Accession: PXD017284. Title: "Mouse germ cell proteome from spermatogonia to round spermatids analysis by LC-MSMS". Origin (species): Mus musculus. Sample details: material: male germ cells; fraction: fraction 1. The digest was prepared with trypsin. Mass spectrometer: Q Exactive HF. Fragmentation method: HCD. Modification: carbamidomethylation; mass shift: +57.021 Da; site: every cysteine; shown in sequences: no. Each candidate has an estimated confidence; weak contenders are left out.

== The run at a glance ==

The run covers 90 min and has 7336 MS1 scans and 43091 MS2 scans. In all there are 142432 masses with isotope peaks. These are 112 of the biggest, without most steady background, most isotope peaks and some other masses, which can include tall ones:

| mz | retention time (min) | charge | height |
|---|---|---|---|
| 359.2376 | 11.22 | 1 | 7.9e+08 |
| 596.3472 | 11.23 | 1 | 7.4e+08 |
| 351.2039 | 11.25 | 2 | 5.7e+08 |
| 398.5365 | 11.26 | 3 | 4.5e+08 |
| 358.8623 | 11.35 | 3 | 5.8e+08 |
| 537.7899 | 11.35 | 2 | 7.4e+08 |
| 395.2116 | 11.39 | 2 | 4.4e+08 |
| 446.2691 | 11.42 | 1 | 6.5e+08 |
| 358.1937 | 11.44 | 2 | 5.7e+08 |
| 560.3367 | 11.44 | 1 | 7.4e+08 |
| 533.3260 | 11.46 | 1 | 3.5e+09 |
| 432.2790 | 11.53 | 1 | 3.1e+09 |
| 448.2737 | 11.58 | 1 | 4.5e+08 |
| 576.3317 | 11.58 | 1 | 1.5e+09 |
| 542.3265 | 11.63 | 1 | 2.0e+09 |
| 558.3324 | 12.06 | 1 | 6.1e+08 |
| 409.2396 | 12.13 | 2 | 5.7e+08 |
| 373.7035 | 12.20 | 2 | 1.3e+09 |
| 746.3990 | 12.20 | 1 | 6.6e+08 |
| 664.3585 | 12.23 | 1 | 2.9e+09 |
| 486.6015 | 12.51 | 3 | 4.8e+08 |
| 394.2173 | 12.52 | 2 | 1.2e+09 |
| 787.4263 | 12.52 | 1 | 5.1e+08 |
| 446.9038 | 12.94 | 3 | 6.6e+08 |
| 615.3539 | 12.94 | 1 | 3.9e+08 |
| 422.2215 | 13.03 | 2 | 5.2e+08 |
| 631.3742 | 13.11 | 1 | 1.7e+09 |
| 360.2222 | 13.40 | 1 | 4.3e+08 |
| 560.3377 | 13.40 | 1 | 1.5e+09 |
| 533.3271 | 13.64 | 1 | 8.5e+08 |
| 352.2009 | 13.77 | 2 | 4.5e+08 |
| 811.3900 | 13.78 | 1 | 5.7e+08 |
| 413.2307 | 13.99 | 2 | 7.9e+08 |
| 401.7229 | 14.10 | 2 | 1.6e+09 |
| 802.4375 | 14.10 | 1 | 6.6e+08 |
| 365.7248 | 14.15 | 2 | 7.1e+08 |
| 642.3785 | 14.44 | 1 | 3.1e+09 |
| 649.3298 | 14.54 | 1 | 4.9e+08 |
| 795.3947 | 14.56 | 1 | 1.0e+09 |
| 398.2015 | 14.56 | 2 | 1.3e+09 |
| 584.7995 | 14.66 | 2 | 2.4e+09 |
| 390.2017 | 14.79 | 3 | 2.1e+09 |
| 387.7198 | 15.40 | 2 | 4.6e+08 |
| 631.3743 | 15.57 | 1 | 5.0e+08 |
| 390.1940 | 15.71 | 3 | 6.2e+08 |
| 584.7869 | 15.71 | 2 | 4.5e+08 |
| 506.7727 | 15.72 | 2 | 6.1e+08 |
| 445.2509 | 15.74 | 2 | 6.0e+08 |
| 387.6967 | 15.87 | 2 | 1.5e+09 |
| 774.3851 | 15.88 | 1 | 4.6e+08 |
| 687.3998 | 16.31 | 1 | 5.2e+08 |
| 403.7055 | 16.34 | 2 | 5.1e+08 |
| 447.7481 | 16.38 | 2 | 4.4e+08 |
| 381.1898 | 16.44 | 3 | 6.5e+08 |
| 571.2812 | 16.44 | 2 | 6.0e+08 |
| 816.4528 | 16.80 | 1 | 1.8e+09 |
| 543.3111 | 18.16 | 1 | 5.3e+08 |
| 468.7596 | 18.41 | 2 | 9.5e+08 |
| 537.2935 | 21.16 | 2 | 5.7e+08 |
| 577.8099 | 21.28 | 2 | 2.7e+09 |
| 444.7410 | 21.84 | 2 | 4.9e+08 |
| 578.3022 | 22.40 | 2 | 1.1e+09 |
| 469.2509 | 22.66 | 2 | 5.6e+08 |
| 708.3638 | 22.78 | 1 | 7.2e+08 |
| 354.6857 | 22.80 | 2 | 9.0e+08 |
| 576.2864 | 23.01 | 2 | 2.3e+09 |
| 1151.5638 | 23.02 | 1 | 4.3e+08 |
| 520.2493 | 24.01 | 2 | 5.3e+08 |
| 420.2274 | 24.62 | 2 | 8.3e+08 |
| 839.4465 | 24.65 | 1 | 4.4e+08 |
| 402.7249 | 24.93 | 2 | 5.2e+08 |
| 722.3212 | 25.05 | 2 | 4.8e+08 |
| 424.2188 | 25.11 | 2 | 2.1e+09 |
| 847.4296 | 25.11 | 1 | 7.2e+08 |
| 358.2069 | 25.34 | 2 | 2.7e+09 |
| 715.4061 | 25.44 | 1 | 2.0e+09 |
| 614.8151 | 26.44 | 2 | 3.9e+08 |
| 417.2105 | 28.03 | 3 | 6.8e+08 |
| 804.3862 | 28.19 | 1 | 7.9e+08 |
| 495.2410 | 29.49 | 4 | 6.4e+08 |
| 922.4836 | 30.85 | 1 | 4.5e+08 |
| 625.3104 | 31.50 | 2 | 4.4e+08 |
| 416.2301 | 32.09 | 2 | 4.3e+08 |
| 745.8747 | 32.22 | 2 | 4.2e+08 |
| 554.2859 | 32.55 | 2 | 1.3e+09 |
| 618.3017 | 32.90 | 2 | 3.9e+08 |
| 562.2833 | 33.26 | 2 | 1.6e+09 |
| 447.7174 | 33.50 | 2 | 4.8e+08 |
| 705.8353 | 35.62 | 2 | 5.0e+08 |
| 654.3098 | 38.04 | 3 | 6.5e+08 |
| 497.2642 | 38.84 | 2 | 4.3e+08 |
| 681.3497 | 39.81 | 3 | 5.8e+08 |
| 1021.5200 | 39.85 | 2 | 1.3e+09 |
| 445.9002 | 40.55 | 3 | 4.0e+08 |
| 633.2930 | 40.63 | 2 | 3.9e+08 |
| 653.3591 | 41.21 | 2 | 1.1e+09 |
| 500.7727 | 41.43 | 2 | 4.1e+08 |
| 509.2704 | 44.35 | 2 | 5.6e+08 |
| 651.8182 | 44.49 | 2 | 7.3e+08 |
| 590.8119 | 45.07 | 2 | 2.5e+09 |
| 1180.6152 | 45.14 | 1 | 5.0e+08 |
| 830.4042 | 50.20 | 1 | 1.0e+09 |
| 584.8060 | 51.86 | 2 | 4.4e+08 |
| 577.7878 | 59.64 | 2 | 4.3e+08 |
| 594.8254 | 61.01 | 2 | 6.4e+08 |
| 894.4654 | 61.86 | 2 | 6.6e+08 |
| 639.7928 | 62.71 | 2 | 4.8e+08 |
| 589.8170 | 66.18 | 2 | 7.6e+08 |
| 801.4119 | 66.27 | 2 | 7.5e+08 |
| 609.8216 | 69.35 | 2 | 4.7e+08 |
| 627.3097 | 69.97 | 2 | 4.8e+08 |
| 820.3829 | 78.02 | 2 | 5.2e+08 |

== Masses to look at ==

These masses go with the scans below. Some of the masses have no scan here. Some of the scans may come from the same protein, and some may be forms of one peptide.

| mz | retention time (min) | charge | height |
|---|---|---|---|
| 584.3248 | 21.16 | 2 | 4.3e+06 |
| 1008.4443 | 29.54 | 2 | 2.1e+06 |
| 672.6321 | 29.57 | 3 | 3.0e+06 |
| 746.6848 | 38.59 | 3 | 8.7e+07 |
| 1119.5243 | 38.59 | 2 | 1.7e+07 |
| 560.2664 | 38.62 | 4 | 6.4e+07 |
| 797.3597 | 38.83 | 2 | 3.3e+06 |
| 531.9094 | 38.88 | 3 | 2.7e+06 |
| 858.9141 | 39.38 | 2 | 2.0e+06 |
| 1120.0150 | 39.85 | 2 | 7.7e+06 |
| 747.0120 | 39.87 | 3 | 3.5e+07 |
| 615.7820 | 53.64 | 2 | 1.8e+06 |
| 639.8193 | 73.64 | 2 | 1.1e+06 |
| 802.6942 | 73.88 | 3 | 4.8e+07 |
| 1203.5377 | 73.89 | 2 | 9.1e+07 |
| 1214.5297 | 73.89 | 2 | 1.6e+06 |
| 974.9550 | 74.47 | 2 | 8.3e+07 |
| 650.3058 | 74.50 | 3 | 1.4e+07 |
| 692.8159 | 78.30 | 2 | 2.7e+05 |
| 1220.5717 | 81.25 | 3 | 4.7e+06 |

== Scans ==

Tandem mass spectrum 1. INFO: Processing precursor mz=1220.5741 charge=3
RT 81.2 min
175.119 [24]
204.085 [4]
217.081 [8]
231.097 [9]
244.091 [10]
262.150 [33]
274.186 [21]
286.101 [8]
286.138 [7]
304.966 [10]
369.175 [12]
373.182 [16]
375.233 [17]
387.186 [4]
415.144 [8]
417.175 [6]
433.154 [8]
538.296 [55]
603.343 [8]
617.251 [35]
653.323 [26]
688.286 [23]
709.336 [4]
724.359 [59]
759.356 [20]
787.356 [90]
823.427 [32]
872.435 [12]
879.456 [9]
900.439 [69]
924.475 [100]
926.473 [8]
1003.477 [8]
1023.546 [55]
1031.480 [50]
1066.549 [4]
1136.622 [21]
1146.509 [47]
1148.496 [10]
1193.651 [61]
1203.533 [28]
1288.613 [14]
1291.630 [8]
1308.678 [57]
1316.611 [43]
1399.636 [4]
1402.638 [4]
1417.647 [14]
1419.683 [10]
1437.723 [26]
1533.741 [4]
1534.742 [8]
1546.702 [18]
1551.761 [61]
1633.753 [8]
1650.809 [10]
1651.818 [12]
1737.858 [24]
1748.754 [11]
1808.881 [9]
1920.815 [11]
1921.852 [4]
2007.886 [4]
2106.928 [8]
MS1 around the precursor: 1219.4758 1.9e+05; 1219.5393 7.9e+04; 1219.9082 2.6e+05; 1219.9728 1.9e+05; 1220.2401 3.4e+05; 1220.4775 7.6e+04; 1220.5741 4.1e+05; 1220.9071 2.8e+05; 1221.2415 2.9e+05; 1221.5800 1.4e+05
What each peak is: 175.119: y1, 274.186: y2, 375.233: y3, 603.343: y5, 900.439: y14^2, 724.359: b6, 1203.533: y19-NH3^2
Proposed peptide: WPETPLLLEASEFM[+15.9949]AEESN[+0.9840]EKFWQFVETVR
Posterior probability: 0.30
Runners-up: WPETPLLLEASEFM[+15.9949]AEESNEKFWQ[+0.9840]FVETVR [0.30]
Positional isomers that this scan does not fully resolve.
Source protein: UDP-glucose:glycoprotein glucosyltransferase 1 (Uggt2, E9Q4X2), if the peptide is right

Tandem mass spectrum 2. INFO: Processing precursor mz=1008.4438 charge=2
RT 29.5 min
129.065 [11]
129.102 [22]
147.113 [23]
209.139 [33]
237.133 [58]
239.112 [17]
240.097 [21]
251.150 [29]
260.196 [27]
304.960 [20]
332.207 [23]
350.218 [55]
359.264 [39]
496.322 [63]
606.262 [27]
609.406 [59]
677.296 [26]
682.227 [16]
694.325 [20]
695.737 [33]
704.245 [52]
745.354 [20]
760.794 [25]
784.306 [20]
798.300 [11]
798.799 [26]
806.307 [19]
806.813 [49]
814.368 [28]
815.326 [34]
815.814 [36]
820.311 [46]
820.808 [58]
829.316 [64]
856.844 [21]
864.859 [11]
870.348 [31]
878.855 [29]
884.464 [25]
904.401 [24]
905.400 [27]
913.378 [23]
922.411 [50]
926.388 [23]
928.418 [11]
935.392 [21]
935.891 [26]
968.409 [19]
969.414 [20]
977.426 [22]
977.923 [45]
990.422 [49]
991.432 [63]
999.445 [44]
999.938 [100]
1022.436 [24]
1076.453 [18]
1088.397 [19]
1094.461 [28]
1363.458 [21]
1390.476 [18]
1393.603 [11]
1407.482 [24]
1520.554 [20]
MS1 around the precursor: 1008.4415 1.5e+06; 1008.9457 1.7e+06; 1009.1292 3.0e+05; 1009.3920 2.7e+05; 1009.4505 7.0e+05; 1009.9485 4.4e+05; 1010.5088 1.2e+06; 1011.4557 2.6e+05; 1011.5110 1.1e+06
What each peak is: 147.113: y1, 260.196: y2, 359.264: y3, 496.322: y4, 609.406: y5, 922.411: y7, 1094.461: y9, 1393.603: y12, 694.325: b6, 1407.482: b12, 704.245: b12^2, 1520.554: b13, 760.794: b13^2, 829.316: b14^2, 878.855: b15^2, 935.392: b16^2, 129.102: y1-H2O, 745.354: y6-NH3, 904.401: y7-H2O, 1076.453: y9-H2O, 239.112: b2-H2O, 240.097: b2-NH3, 606.262: b5-NH3, 677.296: b6-NH3, 905.400: b8-NH3, 1390.476: b12-NH3, 695.737: b12-NH3^2, 820.311: b14-H2O^2, 820.808: b14-NH3^2, 870.348: b15-NH3^2, 926.388: b16-H2O^2, 999.445: p-H2O^2, 999.938: p-NH3^2, 209.139: int(HV-CO), 237.133: int(HV), 251.150: int(IH), 350.218: int(IHV), 935.891: b16^2 iso1
Proposed peptide: QQTQHAVEGDCDIHVLK with a calcium ion in place of two protons (+37.947 Da) (unlocalised)
Posterior probability: 0.90
Source protein: Alpha-2-HS-glycoprotein (AHSG, P12763, Bos taurus), a common contaminant

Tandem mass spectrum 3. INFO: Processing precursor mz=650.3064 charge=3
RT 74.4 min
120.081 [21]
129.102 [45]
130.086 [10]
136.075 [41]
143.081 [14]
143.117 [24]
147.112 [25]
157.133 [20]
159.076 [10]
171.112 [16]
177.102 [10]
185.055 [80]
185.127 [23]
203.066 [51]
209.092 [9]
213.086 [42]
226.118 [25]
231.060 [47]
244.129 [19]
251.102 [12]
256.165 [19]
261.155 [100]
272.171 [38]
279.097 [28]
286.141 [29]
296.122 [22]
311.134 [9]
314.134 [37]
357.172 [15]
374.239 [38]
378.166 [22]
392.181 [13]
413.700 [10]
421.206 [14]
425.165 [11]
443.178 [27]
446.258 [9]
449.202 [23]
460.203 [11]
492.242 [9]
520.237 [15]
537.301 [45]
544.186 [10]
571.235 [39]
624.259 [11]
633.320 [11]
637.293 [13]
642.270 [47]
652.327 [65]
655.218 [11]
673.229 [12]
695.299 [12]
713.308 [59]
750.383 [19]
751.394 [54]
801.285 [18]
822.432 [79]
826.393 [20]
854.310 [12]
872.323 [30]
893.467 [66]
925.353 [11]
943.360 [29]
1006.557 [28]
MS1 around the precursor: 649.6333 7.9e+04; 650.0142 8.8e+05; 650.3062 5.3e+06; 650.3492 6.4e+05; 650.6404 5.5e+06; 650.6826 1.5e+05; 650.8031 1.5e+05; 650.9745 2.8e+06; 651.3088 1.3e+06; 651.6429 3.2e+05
What each peak is: 147.112: y1, 261.155: y2, 374.239: y3, 537.301: y4, 652.327: y5, 751.394: y6, 822.432: y7, 893.467: y8, 1006.557: y9, 231.060: b2, 544.186: b5, 673.229: b6, 801.285: b7, 872.323: b8, 943.360: b9, 129.102: y1-H2O, 130.086: y1-NH3, 244.129: y2-NH3, 655.218: b6-H2O, 854.310: b8-H2O, 925.353: b9-H2O, 203.066: a2, 143.081: int(AA), 143.117: int(AV-CO), 157.133: int(AL-CO), 171.112: int(AV), 185.127: int(AL), 213.086: int(DP), 251.102: int(DY-CO), 256.165: int(AAL), 279.097: int(DY), 286.141: int(AVD), 296.122: int(PDT-H2O), 314.134: int(PDT), 378.166: int(VDY), 392.181: int(DYI), 443.178: int(PDTE), 449.202: int(AVDY), 571.235: int(PDTEQ), 642.270: int(PDTEQA), 136.075: imm Y
Proposed peptide: DDPDTEQAALAAVDYINK
Posterior probability: 0.99
Source protein: Alpha-2-HS-glycoprotein (AHSG, P12763, Bos taurus), a common contaminant

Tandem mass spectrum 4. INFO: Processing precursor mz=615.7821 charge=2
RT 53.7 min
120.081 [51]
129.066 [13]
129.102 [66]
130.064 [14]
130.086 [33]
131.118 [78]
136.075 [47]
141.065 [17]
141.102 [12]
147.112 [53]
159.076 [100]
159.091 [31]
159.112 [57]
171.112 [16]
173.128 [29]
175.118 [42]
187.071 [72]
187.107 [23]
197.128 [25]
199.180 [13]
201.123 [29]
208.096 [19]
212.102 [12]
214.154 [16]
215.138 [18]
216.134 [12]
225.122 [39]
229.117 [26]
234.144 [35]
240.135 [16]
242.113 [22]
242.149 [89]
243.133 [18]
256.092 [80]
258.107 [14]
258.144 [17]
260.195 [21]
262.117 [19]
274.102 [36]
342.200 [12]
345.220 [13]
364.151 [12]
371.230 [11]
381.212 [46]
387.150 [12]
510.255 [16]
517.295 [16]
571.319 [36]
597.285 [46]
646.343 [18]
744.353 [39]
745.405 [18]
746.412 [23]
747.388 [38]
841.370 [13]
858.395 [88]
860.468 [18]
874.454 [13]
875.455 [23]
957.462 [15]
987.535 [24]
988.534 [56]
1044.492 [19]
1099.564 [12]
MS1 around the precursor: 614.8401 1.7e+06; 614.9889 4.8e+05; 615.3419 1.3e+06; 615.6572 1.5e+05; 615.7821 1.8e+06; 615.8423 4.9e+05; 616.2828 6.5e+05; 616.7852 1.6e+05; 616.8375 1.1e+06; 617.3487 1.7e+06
What each peak is: 147.112: y1, 234.144: y2, 381.212: y3, 510.255: y4, 597.285: y5, 744.353: y6, 858.395: y7, 957.462: y8, 1044.492: y9, 187.071: b2, 274.102: b3, 129.102: y1-H2O, 130.086: y1-NH3, 216.134: y2-H2O, 841.370: y7-NH3, 256.092: b3-H2O, 159.076: a2, 240.135: int(ASV-H2O), 258.144: int(ASV), 364.151: int(FSE), 120.081: imm F
Proposed peptide: DASVNFSEFSK
Posterior probability: 0.99
Source protein: High mobility group protein B1 (Hmgb1, P63158)

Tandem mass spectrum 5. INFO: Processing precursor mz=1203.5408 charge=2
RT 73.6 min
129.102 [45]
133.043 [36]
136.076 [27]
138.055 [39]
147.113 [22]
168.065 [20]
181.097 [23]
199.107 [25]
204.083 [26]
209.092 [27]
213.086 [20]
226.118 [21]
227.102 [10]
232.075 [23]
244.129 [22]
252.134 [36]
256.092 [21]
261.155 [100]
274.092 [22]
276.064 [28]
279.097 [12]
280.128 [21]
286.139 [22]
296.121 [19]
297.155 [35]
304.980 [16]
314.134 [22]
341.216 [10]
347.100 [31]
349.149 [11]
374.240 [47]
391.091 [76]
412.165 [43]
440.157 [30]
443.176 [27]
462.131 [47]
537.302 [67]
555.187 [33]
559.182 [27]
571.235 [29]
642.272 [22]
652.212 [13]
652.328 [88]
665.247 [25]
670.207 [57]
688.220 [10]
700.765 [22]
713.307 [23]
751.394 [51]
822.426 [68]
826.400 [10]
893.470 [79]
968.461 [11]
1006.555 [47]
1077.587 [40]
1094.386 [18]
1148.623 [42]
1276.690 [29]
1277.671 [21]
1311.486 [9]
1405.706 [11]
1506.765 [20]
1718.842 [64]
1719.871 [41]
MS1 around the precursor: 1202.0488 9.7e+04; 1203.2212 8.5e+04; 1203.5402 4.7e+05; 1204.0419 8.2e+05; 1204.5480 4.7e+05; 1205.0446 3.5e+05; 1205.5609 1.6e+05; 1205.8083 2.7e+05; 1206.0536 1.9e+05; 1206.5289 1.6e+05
Relative to scan 3, the neutral mass is about 457.17 Da heavier. The peaks in common include that scan's y2, y3, y4, y5, y6, y7, y8 and y9. Shifted by that mass: scan 3's b2 to 688.220 (b6 here).
What each peak is: 147.113: y1, 261.155: y2, 374.240: y3, 537.302: y4, 652.328: y5, 751.394: y6, 822.426: y7, 893.470: y8, 1006.555: y9, 1077.587: y10, 1148.623: y11, 1276.690: y12, 1405.706: y13, 1506.765: y14, 1718.842: y16, 227.102: b2, 688.220: b6, 129.102: y1-H2O, 244.129: y2-NH3, 209.092: b2-H2O, 280.128: b3-H2O, 440.157: b4-H2O, 555.187: b5-H2O, 670.207: b6-H2O, 1311.486: b12-H2O, 199.107: a2, 213.086: int(DP), 232.075: int(AC), 276.064: int(CD), 279.097: int(DY), 286.139: int(AVD), 296.121: int(PDT-H2O), 314.134: int(PDT), 347.100: int(ACD), 391.091: int(CDD), 443.176: int(PDTE), 559.182: int(PACDD), 571.235: int(PDTEQ), 642.272: int(PDTEQA), 133.043: imm C(cam), 136.076: imm Y
Proposed peptide: EPACDDPDTEQAALAAVDYINK
Posterior probability: 0.99
Source protein: Alpha-2-HS-glycoprotein (AHSG, P12763, Bos taurus), a common contaminant

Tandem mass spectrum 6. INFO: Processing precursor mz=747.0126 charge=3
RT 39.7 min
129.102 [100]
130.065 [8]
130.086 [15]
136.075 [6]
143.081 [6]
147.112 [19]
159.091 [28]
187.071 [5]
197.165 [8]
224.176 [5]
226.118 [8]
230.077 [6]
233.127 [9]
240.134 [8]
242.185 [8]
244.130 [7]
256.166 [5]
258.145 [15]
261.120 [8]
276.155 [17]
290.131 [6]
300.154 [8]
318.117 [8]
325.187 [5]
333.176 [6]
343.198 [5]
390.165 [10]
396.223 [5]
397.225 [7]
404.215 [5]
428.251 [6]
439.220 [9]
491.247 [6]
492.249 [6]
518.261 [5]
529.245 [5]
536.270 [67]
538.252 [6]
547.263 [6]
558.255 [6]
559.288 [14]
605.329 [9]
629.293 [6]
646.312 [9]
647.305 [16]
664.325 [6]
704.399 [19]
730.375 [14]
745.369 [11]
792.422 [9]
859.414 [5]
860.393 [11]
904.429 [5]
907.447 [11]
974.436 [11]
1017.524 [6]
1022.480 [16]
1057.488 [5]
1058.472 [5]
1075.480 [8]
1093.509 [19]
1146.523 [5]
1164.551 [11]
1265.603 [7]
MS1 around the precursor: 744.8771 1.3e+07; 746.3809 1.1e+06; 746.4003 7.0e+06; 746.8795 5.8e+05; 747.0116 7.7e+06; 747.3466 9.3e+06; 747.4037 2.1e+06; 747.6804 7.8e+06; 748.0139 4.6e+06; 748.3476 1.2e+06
What each peak is: 147.112: y1, 276.155: y2, 439.220: y3, 536.270: y4, 664.325: y5, 792.422: y6, 907.447: y7, 1022.480: y8, 1093.509: y9, 547.263: y9^2, 1164.551: y10, 1265.603: y11, 242.185: b2, 428.251: b4, 559.288: b5, 745.369: b6, 860.393: b7, 974.436: b8, 1075.480: b9, 538.252: b9^2, 1146.523: b10, 129.102: y1-H2O, 130.086: y1-NH3, 258.145: y2-H2O, 518.261: y4-H2O, 646.312: y5-H2O, 647.305: y5-NH3, 224.176: b2-H2O, 529.245: b9-H2O^2, 143.081: int(AA), 187.071: int(GE), 226.118: int(QP), 230.077: int(N[+0.9840]N), 244.130: int(DK), 300.154: int(LGE), 390.165: int(PYE), 136.075: imm Y, 159.091: imm W
Proposed peptide: KLGEMWN[+0.9840]NTAADDKQPYEK
Posterior probability: 0.70
Runners-up: KLGEMWNN[+0.9840]TAADDKQPYEK [0.30]
Positional isomers that this scan does not fully resolve.
Source protein: High mobility group protein B1 (Hmgb1, P63158)

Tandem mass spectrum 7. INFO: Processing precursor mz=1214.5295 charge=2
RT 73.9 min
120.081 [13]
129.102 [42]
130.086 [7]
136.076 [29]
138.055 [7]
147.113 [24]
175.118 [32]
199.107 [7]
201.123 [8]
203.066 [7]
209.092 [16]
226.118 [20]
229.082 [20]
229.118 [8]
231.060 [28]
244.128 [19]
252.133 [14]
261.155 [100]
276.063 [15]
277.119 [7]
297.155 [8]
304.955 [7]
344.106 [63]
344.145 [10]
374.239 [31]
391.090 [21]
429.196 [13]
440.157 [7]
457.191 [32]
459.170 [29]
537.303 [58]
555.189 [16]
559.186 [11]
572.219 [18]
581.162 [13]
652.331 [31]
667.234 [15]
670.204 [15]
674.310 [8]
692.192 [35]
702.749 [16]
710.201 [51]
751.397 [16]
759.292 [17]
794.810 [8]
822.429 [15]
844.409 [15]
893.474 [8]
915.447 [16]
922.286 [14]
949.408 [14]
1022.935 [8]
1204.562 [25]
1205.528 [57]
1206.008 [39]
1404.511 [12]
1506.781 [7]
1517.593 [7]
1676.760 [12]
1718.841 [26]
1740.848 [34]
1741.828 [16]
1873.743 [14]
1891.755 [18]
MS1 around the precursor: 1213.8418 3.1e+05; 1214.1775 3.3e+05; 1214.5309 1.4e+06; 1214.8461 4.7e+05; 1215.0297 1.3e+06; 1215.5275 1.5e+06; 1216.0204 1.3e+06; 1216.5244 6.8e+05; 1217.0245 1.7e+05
What each peak is: 147.113: y1, 261.155: y2, 374.239: y3, 537.303: y4, 652.331: y5, 751.397: y6, 822.429: y7, 893.474: y8, 1506.781: y14, 1718.841: y16, 710.201: b6, 922.286: b8, 1891.755: b18, 129.102: y1-H2O, 130.086: y1-NH3, 244.128: y2-NH3, 209.092: b2-H2O, 440.157: b4-H2O, 692.192: b6-H2O, 1404.511: b13-H2O, 1517.593: b14-H2O, 1873.743: b18-H2O, 199.107: a2, 1205.528: p-H2O^2, 1206.008: p-NH3^2, 581.162: int(PACD[+21.9819]D), 136.076: imm Y
Proposed peptide: EPACDDPDTEQAALAAVDYINK and a sodium ion in place of a proton (+21.982 Da), position not fixed by the fragments
Posterior probability: 0.40
Source protein: Alpha-2-HS-glycoprotein (AHSG, P12763, Bos taurus), a common contaminant, if the peptide is right

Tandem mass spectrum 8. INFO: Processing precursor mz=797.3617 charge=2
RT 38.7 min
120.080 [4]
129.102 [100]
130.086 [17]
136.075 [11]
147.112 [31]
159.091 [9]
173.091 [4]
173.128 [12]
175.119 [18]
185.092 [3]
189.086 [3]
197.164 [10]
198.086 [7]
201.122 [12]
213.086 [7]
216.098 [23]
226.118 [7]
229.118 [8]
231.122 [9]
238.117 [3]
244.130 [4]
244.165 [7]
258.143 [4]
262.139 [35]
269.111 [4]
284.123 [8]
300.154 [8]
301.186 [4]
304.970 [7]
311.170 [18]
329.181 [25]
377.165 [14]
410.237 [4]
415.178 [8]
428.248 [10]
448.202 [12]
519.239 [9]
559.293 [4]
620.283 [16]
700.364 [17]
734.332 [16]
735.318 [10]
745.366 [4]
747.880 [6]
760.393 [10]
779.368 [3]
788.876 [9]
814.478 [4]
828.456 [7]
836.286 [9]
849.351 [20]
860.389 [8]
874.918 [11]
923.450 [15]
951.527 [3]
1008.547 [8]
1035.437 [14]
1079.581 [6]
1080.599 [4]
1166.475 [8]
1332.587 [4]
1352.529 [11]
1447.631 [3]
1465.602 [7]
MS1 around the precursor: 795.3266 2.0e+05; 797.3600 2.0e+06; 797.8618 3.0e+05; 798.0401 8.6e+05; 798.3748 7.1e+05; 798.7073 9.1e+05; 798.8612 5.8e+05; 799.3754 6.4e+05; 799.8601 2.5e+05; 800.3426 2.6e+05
What each peak is: 147.112: y1, 262.139: y2, 377.165: y3, 448.202: y4, 519.239: y5, 620.283: y6, 734.332: y7, 849.351: y8, 1035.437: y9, 1166.475: y10, 1352.529: y12, 1465.602: y13, 428.248: b4, 559.293: b5, 745.366: b6, 860.389: b7, 1332.587: b12, 1447.631: b13, 129.102: y1-H2O, 130.086: y1-NH3, 244.130: y2-H2O, 410.237: b4-H2O, 300.154: int(LGE), 159.091: imm W
Proposed peptide: KLGEMWN[+0.9840]NTAADDK
Posterior probability: 0.95
Source protein: High mobility group protein B1 (Hmgb1, P63158)

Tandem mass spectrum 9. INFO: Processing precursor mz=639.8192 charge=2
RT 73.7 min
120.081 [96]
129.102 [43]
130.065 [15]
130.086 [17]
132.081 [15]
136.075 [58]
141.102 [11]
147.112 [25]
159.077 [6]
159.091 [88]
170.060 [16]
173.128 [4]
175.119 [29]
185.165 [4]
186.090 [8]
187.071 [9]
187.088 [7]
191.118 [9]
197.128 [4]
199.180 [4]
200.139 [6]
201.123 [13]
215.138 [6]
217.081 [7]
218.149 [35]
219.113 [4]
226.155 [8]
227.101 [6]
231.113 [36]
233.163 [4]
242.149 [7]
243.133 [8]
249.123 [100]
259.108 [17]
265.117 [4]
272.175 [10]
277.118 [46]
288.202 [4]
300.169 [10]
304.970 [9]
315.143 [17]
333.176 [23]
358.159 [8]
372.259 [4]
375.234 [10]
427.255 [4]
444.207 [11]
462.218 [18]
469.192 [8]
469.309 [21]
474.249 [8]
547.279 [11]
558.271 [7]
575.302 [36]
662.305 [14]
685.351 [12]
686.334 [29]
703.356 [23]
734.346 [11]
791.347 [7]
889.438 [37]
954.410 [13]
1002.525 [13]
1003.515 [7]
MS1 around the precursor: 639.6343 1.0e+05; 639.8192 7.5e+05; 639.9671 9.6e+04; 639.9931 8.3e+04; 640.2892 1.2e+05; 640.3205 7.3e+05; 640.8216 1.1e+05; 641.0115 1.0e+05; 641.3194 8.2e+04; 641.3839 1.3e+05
What each peak is: 147.112: y1, 218.149: y2, 333.176: y3, 462.218: y4, 575.302: y5, 703.356: y6, 889.438: y7, 1002.525: y8, 277.118: b2, 129.102: y1-H2O, 130.086: y1-NH3, 200.139: y2-H2O, 201.123: y2-NH3, 444.207: y4-H2O, 685.351: y6-H2O, 259.108: b2-H2O, 558.271: b4-H2O, 686.334: b5-H2O, 249.123: a2, 159.077: int(DA-CO), 187.071: int(DA), 215.138: int(LE-CO), 242.149: int(QL), 243.133: int(LE), 272.175: int(LW-CO), 300.169: int(LW), 315.143: int(WQ), 358.159: int(LED), 120.081: imm F, 159.091: imm W
Proposed peptide: EFLWQLEDAK
Posterior probability: 0.99
Source protein: Centrosomal protein of 112 kDa (Cep112, Q5PR68)

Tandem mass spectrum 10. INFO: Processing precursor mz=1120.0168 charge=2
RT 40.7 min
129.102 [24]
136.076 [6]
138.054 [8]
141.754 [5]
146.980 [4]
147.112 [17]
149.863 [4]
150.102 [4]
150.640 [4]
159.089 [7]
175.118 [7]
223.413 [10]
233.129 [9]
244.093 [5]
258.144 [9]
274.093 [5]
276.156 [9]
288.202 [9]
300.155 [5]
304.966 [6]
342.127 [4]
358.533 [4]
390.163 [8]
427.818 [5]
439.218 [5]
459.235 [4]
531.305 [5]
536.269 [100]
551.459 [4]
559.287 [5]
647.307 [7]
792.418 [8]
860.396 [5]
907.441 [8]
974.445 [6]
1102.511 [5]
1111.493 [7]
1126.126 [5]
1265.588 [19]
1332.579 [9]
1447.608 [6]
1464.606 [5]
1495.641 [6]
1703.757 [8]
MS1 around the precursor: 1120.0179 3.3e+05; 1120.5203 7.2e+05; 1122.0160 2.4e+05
What each peak is: 147.112: y1, 276.156: y2, 439.218: y3, 536.269: y4, 792.418: y6, 907.441: y7, 1265.588: y11, 559.287: b5, 860.396: b7, 974.445: b8, 1332.579: b12, 1447.608: b13, 1703.757: b15, 129.102: y1-H2O, 258.144: y2-H2O, 647.307: y5-NH3, 1111.493: p-NH3^2, 300.155: int(LGE), 390.163: int(PYE), 136.076: imm Y, 159.089: imm W
Proposed peptide: KLGEMWN[+0.9840]NTAADDKQPYEK
Posterior probability: 0.50
Runners-up: KLGEMWNN[+0.9840]TAADDKQPYEK [0.45]
Positional isomers that this scan does not fully resolve.
Source protein: High mobility group protein B1 (Hmgb1, P63158)

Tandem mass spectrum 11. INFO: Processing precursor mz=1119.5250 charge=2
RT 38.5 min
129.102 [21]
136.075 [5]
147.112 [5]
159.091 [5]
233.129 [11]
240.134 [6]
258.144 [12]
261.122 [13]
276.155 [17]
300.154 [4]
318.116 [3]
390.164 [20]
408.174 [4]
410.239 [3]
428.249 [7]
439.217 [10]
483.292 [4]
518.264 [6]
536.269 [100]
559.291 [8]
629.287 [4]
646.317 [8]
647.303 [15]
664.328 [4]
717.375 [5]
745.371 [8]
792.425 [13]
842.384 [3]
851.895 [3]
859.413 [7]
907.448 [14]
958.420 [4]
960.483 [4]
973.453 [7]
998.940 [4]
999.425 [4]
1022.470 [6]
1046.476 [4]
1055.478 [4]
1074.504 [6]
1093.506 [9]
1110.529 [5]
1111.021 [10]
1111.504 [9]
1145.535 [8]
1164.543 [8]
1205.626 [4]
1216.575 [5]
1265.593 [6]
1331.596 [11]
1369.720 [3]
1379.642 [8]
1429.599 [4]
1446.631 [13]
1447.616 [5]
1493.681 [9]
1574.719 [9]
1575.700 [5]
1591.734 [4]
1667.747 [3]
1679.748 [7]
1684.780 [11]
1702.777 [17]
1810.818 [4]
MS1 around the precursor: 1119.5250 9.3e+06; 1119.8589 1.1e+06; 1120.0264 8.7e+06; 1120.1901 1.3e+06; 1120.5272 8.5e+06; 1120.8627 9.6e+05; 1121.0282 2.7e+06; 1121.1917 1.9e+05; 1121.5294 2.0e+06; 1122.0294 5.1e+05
Compared with scan 8, this peptide measures about 644.33 Da heavier. The peaks in common include scan 8's b4, b5, b6 and y1. Shifted by that mass: that scan's y8 to 1493.681 (y13 here), y9 to 1679.748 (y14 here), y10 to 1810.818 (y15 here).
What each peak is: 147.112: y1, 276.155: y2, 439.217: y3, 536.269: y4, 664.328: y5, 792.425: y6, 907.448: y7, 1022.470: y8, 1093.506: y9, 1164.543: y10, 1265.593: y11, 1379.642: y12, 1493.681: y13, 1679.748: y14, 1810.818: y15, 998.940: y17^2, 1055.478: y18^2, 428.249: b4, 559.291: b5, 745.371: b6, 859.413: b7, 973.453: b8, 1074.504: b9, 1145.535: b10, 1216.575: b11, 1331.596: b12, 1446.631: b13, 1574.719: b14, 1702.777: b15, 851.895: b15^2, 1046.476: b18^2, 129.102: y1-H2O, 258.144: y2-H2O, 518.264: y4-H2O, 646.317: y5-H2O, 647.303: y5-NH3, 410.239: b4-H2O, 842.384: b7-NH3, 1429.599: b13-NH3, 1684.780: b15-H2O, 717.375: a6, 1110.529: p-H2O^2, 1111.021: p-NH3^2, 233.129: int(PY-CO), 261.122: int(PY), 300.154: int(LGE), 390.164: int(PYE), 136.075: imm Y, 159.091: imm W
Proposed peptide: KLGEMWNNTAADDKQPYEK
Posterior probability: 0.99
Source protein: High mobility group protein B1 (Hmgb1, P63158)

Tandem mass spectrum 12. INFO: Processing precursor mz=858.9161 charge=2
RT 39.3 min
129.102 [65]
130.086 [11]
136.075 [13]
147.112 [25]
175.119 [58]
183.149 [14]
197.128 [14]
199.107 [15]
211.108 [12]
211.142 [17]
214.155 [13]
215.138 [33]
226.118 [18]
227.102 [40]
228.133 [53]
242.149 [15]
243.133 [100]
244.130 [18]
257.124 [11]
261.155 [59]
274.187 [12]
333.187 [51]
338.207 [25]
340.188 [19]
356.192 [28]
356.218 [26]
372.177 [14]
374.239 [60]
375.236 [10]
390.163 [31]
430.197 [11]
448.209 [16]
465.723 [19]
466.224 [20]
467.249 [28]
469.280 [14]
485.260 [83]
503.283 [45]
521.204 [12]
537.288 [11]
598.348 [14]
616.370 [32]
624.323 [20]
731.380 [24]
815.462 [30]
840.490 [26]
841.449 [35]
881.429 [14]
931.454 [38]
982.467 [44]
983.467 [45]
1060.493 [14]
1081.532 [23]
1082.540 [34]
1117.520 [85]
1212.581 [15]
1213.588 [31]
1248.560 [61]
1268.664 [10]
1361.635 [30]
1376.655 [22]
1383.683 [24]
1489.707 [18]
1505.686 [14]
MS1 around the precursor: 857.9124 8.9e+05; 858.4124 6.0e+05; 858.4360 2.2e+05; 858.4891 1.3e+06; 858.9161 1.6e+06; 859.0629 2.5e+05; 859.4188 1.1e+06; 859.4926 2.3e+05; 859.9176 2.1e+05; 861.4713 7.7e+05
What each peak is: 175.119: y1, 731.380: y6, 931.454: y8, 466.224: y8^2, 1060.493: y9, 1117.520: y10, 1248.560: y11, 1361.635: y12, 1489.707: y13, 228.133: b2, 356.192: b3, 469.280: b4, 211.108: b2-NH3
Proposed peptide: VQQLMGEAENSNLQR
Posterior probability: 0.99
Source protein: Centrosomal protein of 112 kDa (Cep112, Q5PR68)

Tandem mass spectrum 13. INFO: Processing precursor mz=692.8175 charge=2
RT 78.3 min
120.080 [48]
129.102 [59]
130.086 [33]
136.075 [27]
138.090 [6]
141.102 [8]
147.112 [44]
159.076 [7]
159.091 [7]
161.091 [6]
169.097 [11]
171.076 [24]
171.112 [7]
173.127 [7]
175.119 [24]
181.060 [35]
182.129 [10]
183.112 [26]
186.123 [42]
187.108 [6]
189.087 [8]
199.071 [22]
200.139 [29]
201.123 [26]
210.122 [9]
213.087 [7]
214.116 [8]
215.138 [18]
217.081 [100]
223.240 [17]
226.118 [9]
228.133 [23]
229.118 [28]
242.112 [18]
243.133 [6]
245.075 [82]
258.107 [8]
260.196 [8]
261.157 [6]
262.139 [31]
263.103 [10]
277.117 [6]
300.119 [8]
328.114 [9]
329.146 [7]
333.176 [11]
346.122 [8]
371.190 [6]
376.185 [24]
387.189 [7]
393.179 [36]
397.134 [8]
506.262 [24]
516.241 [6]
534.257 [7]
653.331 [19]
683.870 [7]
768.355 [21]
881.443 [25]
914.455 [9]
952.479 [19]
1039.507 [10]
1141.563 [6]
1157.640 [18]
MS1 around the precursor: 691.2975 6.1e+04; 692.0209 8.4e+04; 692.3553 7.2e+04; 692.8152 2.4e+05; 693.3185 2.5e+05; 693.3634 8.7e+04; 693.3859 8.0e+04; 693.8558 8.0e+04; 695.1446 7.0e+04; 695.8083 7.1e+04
What each peak is: 147.112: y1, 262.139: y2, 393.179: y3, 506.262: y4, 653.331: y5, 768.355: y6, 881.443: y7, 952.479: y8, 1039.507: y9, 245.075: b2, 346.122: b3, 129.102: y1-H2O, 130.086: y1-NH3, 328.114: b3-H2O, 217.081: a2, 159.076: int(SA), 161.091: int(TS-CO), 171.076: int(TS-H2O), 189.087: int(TS), 201.123: int(ID-CO), 229.118: int(ID), 261.157: int(FL), 263.103: int(DF), 376.185: int(IDF), 387.189: int(SAID), 120.080: imm F
Proposed peptide: DETSAIDFLMDK
Posterior probability: 0.99
Source protein: UDP-glucose:glycoprotein glucosyltransferase 1 (Uggt2, E9Q4X2)

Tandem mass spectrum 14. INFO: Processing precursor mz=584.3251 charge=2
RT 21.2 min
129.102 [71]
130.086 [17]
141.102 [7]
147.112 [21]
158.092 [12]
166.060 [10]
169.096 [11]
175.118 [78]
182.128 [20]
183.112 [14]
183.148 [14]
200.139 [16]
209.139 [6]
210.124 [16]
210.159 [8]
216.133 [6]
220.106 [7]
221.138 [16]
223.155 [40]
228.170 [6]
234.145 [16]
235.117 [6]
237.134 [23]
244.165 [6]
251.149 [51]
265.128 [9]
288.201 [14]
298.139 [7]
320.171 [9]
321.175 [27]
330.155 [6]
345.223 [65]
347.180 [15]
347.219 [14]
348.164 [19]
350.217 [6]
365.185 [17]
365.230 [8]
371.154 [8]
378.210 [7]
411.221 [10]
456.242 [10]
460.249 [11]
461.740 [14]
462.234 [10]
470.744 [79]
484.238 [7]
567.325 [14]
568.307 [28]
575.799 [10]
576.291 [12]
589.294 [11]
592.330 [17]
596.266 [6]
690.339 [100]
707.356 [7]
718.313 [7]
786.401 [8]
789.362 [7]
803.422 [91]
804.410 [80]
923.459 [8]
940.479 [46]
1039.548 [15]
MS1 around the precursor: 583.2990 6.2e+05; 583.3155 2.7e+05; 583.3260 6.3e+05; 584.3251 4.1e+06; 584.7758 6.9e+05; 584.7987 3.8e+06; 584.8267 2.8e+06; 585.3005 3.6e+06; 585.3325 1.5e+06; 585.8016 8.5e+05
What each peak is: 175.118: y1, 690.339: y5, 803.422: y6, 940.479: y7, 470.744: y7^2, 1039.548: y8, 228.170: b2, 365.230: b3, 158.092: y1-NH3, 786.401: y6-NH3, 923.459: y7-NH3, 461.740: y7-H2O^2, 462.234: y7-NH3^2, 210.159: b2-H2O, 347.219: b3-H2O, 350.217: int(VHL)
Proposed peptide: KVHLEEEKR
Posterior probability: 0.70
Runners-up: KVLHEEEKR [0.05]
These differ by one swap of neighbours.
Probably co-isolated: QVHPDTGISSK/2 at m/z 584.80, with 147.112: y1, 234.145: y2, 321.175: y3, 592.330: y6, 707.356: y7, 804.410: y8

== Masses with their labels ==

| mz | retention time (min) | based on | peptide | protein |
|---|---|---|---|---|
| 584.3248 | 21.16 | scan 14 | KVHLEEEKR (uncertain) | - |
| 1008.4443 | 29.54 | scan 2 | QQTQHAVEGDCDIHVLK with a calcium ion in place of two protons (+37.947 Da); the site is not settled | AHSG of Bos taurus, a contaminant |
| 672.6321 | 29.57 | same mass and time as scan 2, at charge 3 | QQTQHAVEGDCDIHVLK with a calcium ion in place of two protons (+37.947 Da); the site is not settled | AHSG of Bos taurus, a contaminant |
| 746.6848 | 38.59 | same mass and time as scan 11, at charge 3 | KLGEMWNNTAADDKQPYEK | Hmgb1 |
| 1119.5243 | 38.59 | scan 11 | KLGEMWNNTAADDKQPYEK | Hmgb1 |
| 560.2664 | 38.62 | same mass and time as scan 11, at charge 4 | KLGEMWNNTAADDKQPYEK | Hmgb1 |
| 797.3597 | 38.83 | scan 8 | KLGEMWN[+0.9840]NTAADDK | Hmgb1 |
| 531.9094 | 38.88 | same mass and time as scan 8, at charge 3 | KLGEMWN[+0.9840]NTAADDK | Hmgb1 |
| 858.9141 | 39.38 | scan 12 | VQQLMGEAENSNLQR | Cep112 |
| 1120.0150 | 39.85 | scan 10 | KLGEMWN[+0.9840]NTAADDKQPYEK (site uncertain) | Hmgb1 |
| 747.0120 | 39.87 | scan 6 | KLGEMWN[+0.9840]NTAADDKQPYEK (site uncertain) | Hmgb1 |
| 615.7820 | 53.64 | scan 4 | DASVNFSEFSK | Hmgb1 |
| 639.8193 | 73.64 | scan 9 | EFLWQLEDAK | Cep112 |
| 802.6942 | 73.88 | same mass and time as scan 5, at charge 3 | EPACDDPDTEQAALAAVDYINK | AHSG of Bos taurus, a contaminant |
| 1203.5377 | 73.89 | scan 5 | EPACDDPDTEQAALAAVDYINK | AHSG of Bos taurus, a contaminant |
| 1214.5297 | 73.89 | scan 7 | EPACDDPDTEQAALAAVDYINK + a sodium ion in place of a proton (+21.982 Da) (site open) (only a guess) | AHSG of Bos taurus, a contaminant, if the peptide is right |
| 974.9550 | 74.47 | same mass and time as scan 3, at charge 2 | DDPDTEQAALAAVDYINK | AHSG of Bos taurus, a contaminant |
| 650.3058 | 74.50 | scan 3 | DDPDTEQAALAAVDYINK | AHSG of Bos taurus, a contaminant |
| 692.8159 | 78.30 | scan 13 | DETSAIDFLMDK | Uggt2 |
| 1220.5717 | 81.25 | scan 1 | WPETPLLLEASEFM[+15.9949]AEESN[+0.9840]EKFWQFVETVR (only a guess) | Uggt2, if the peptide is right |

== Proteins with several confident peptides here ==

- Scans 2, 3 and 5: 3 peptides of Alpha-2-HS-glycoprotein (AHSG, P12763, Bos taurus), a common contaminant. These scans cover residues 29-50 and 104-120 of its 359 residues. Scan 7 may belong here too.
- Scans 4, 6, 8, 10 and 11: 3 peptides of High mobility group protein B1 (Hmgb1, P63158). These scans cover residues 33-43 and 128-146 of its 215 residues.
- Scans 9 and 12: 2 peptides of Centrosomal protein of 112 kDa (Cep112, Q5PR68). These scans cover residues 416-430 and 644-653 of its 954 residues.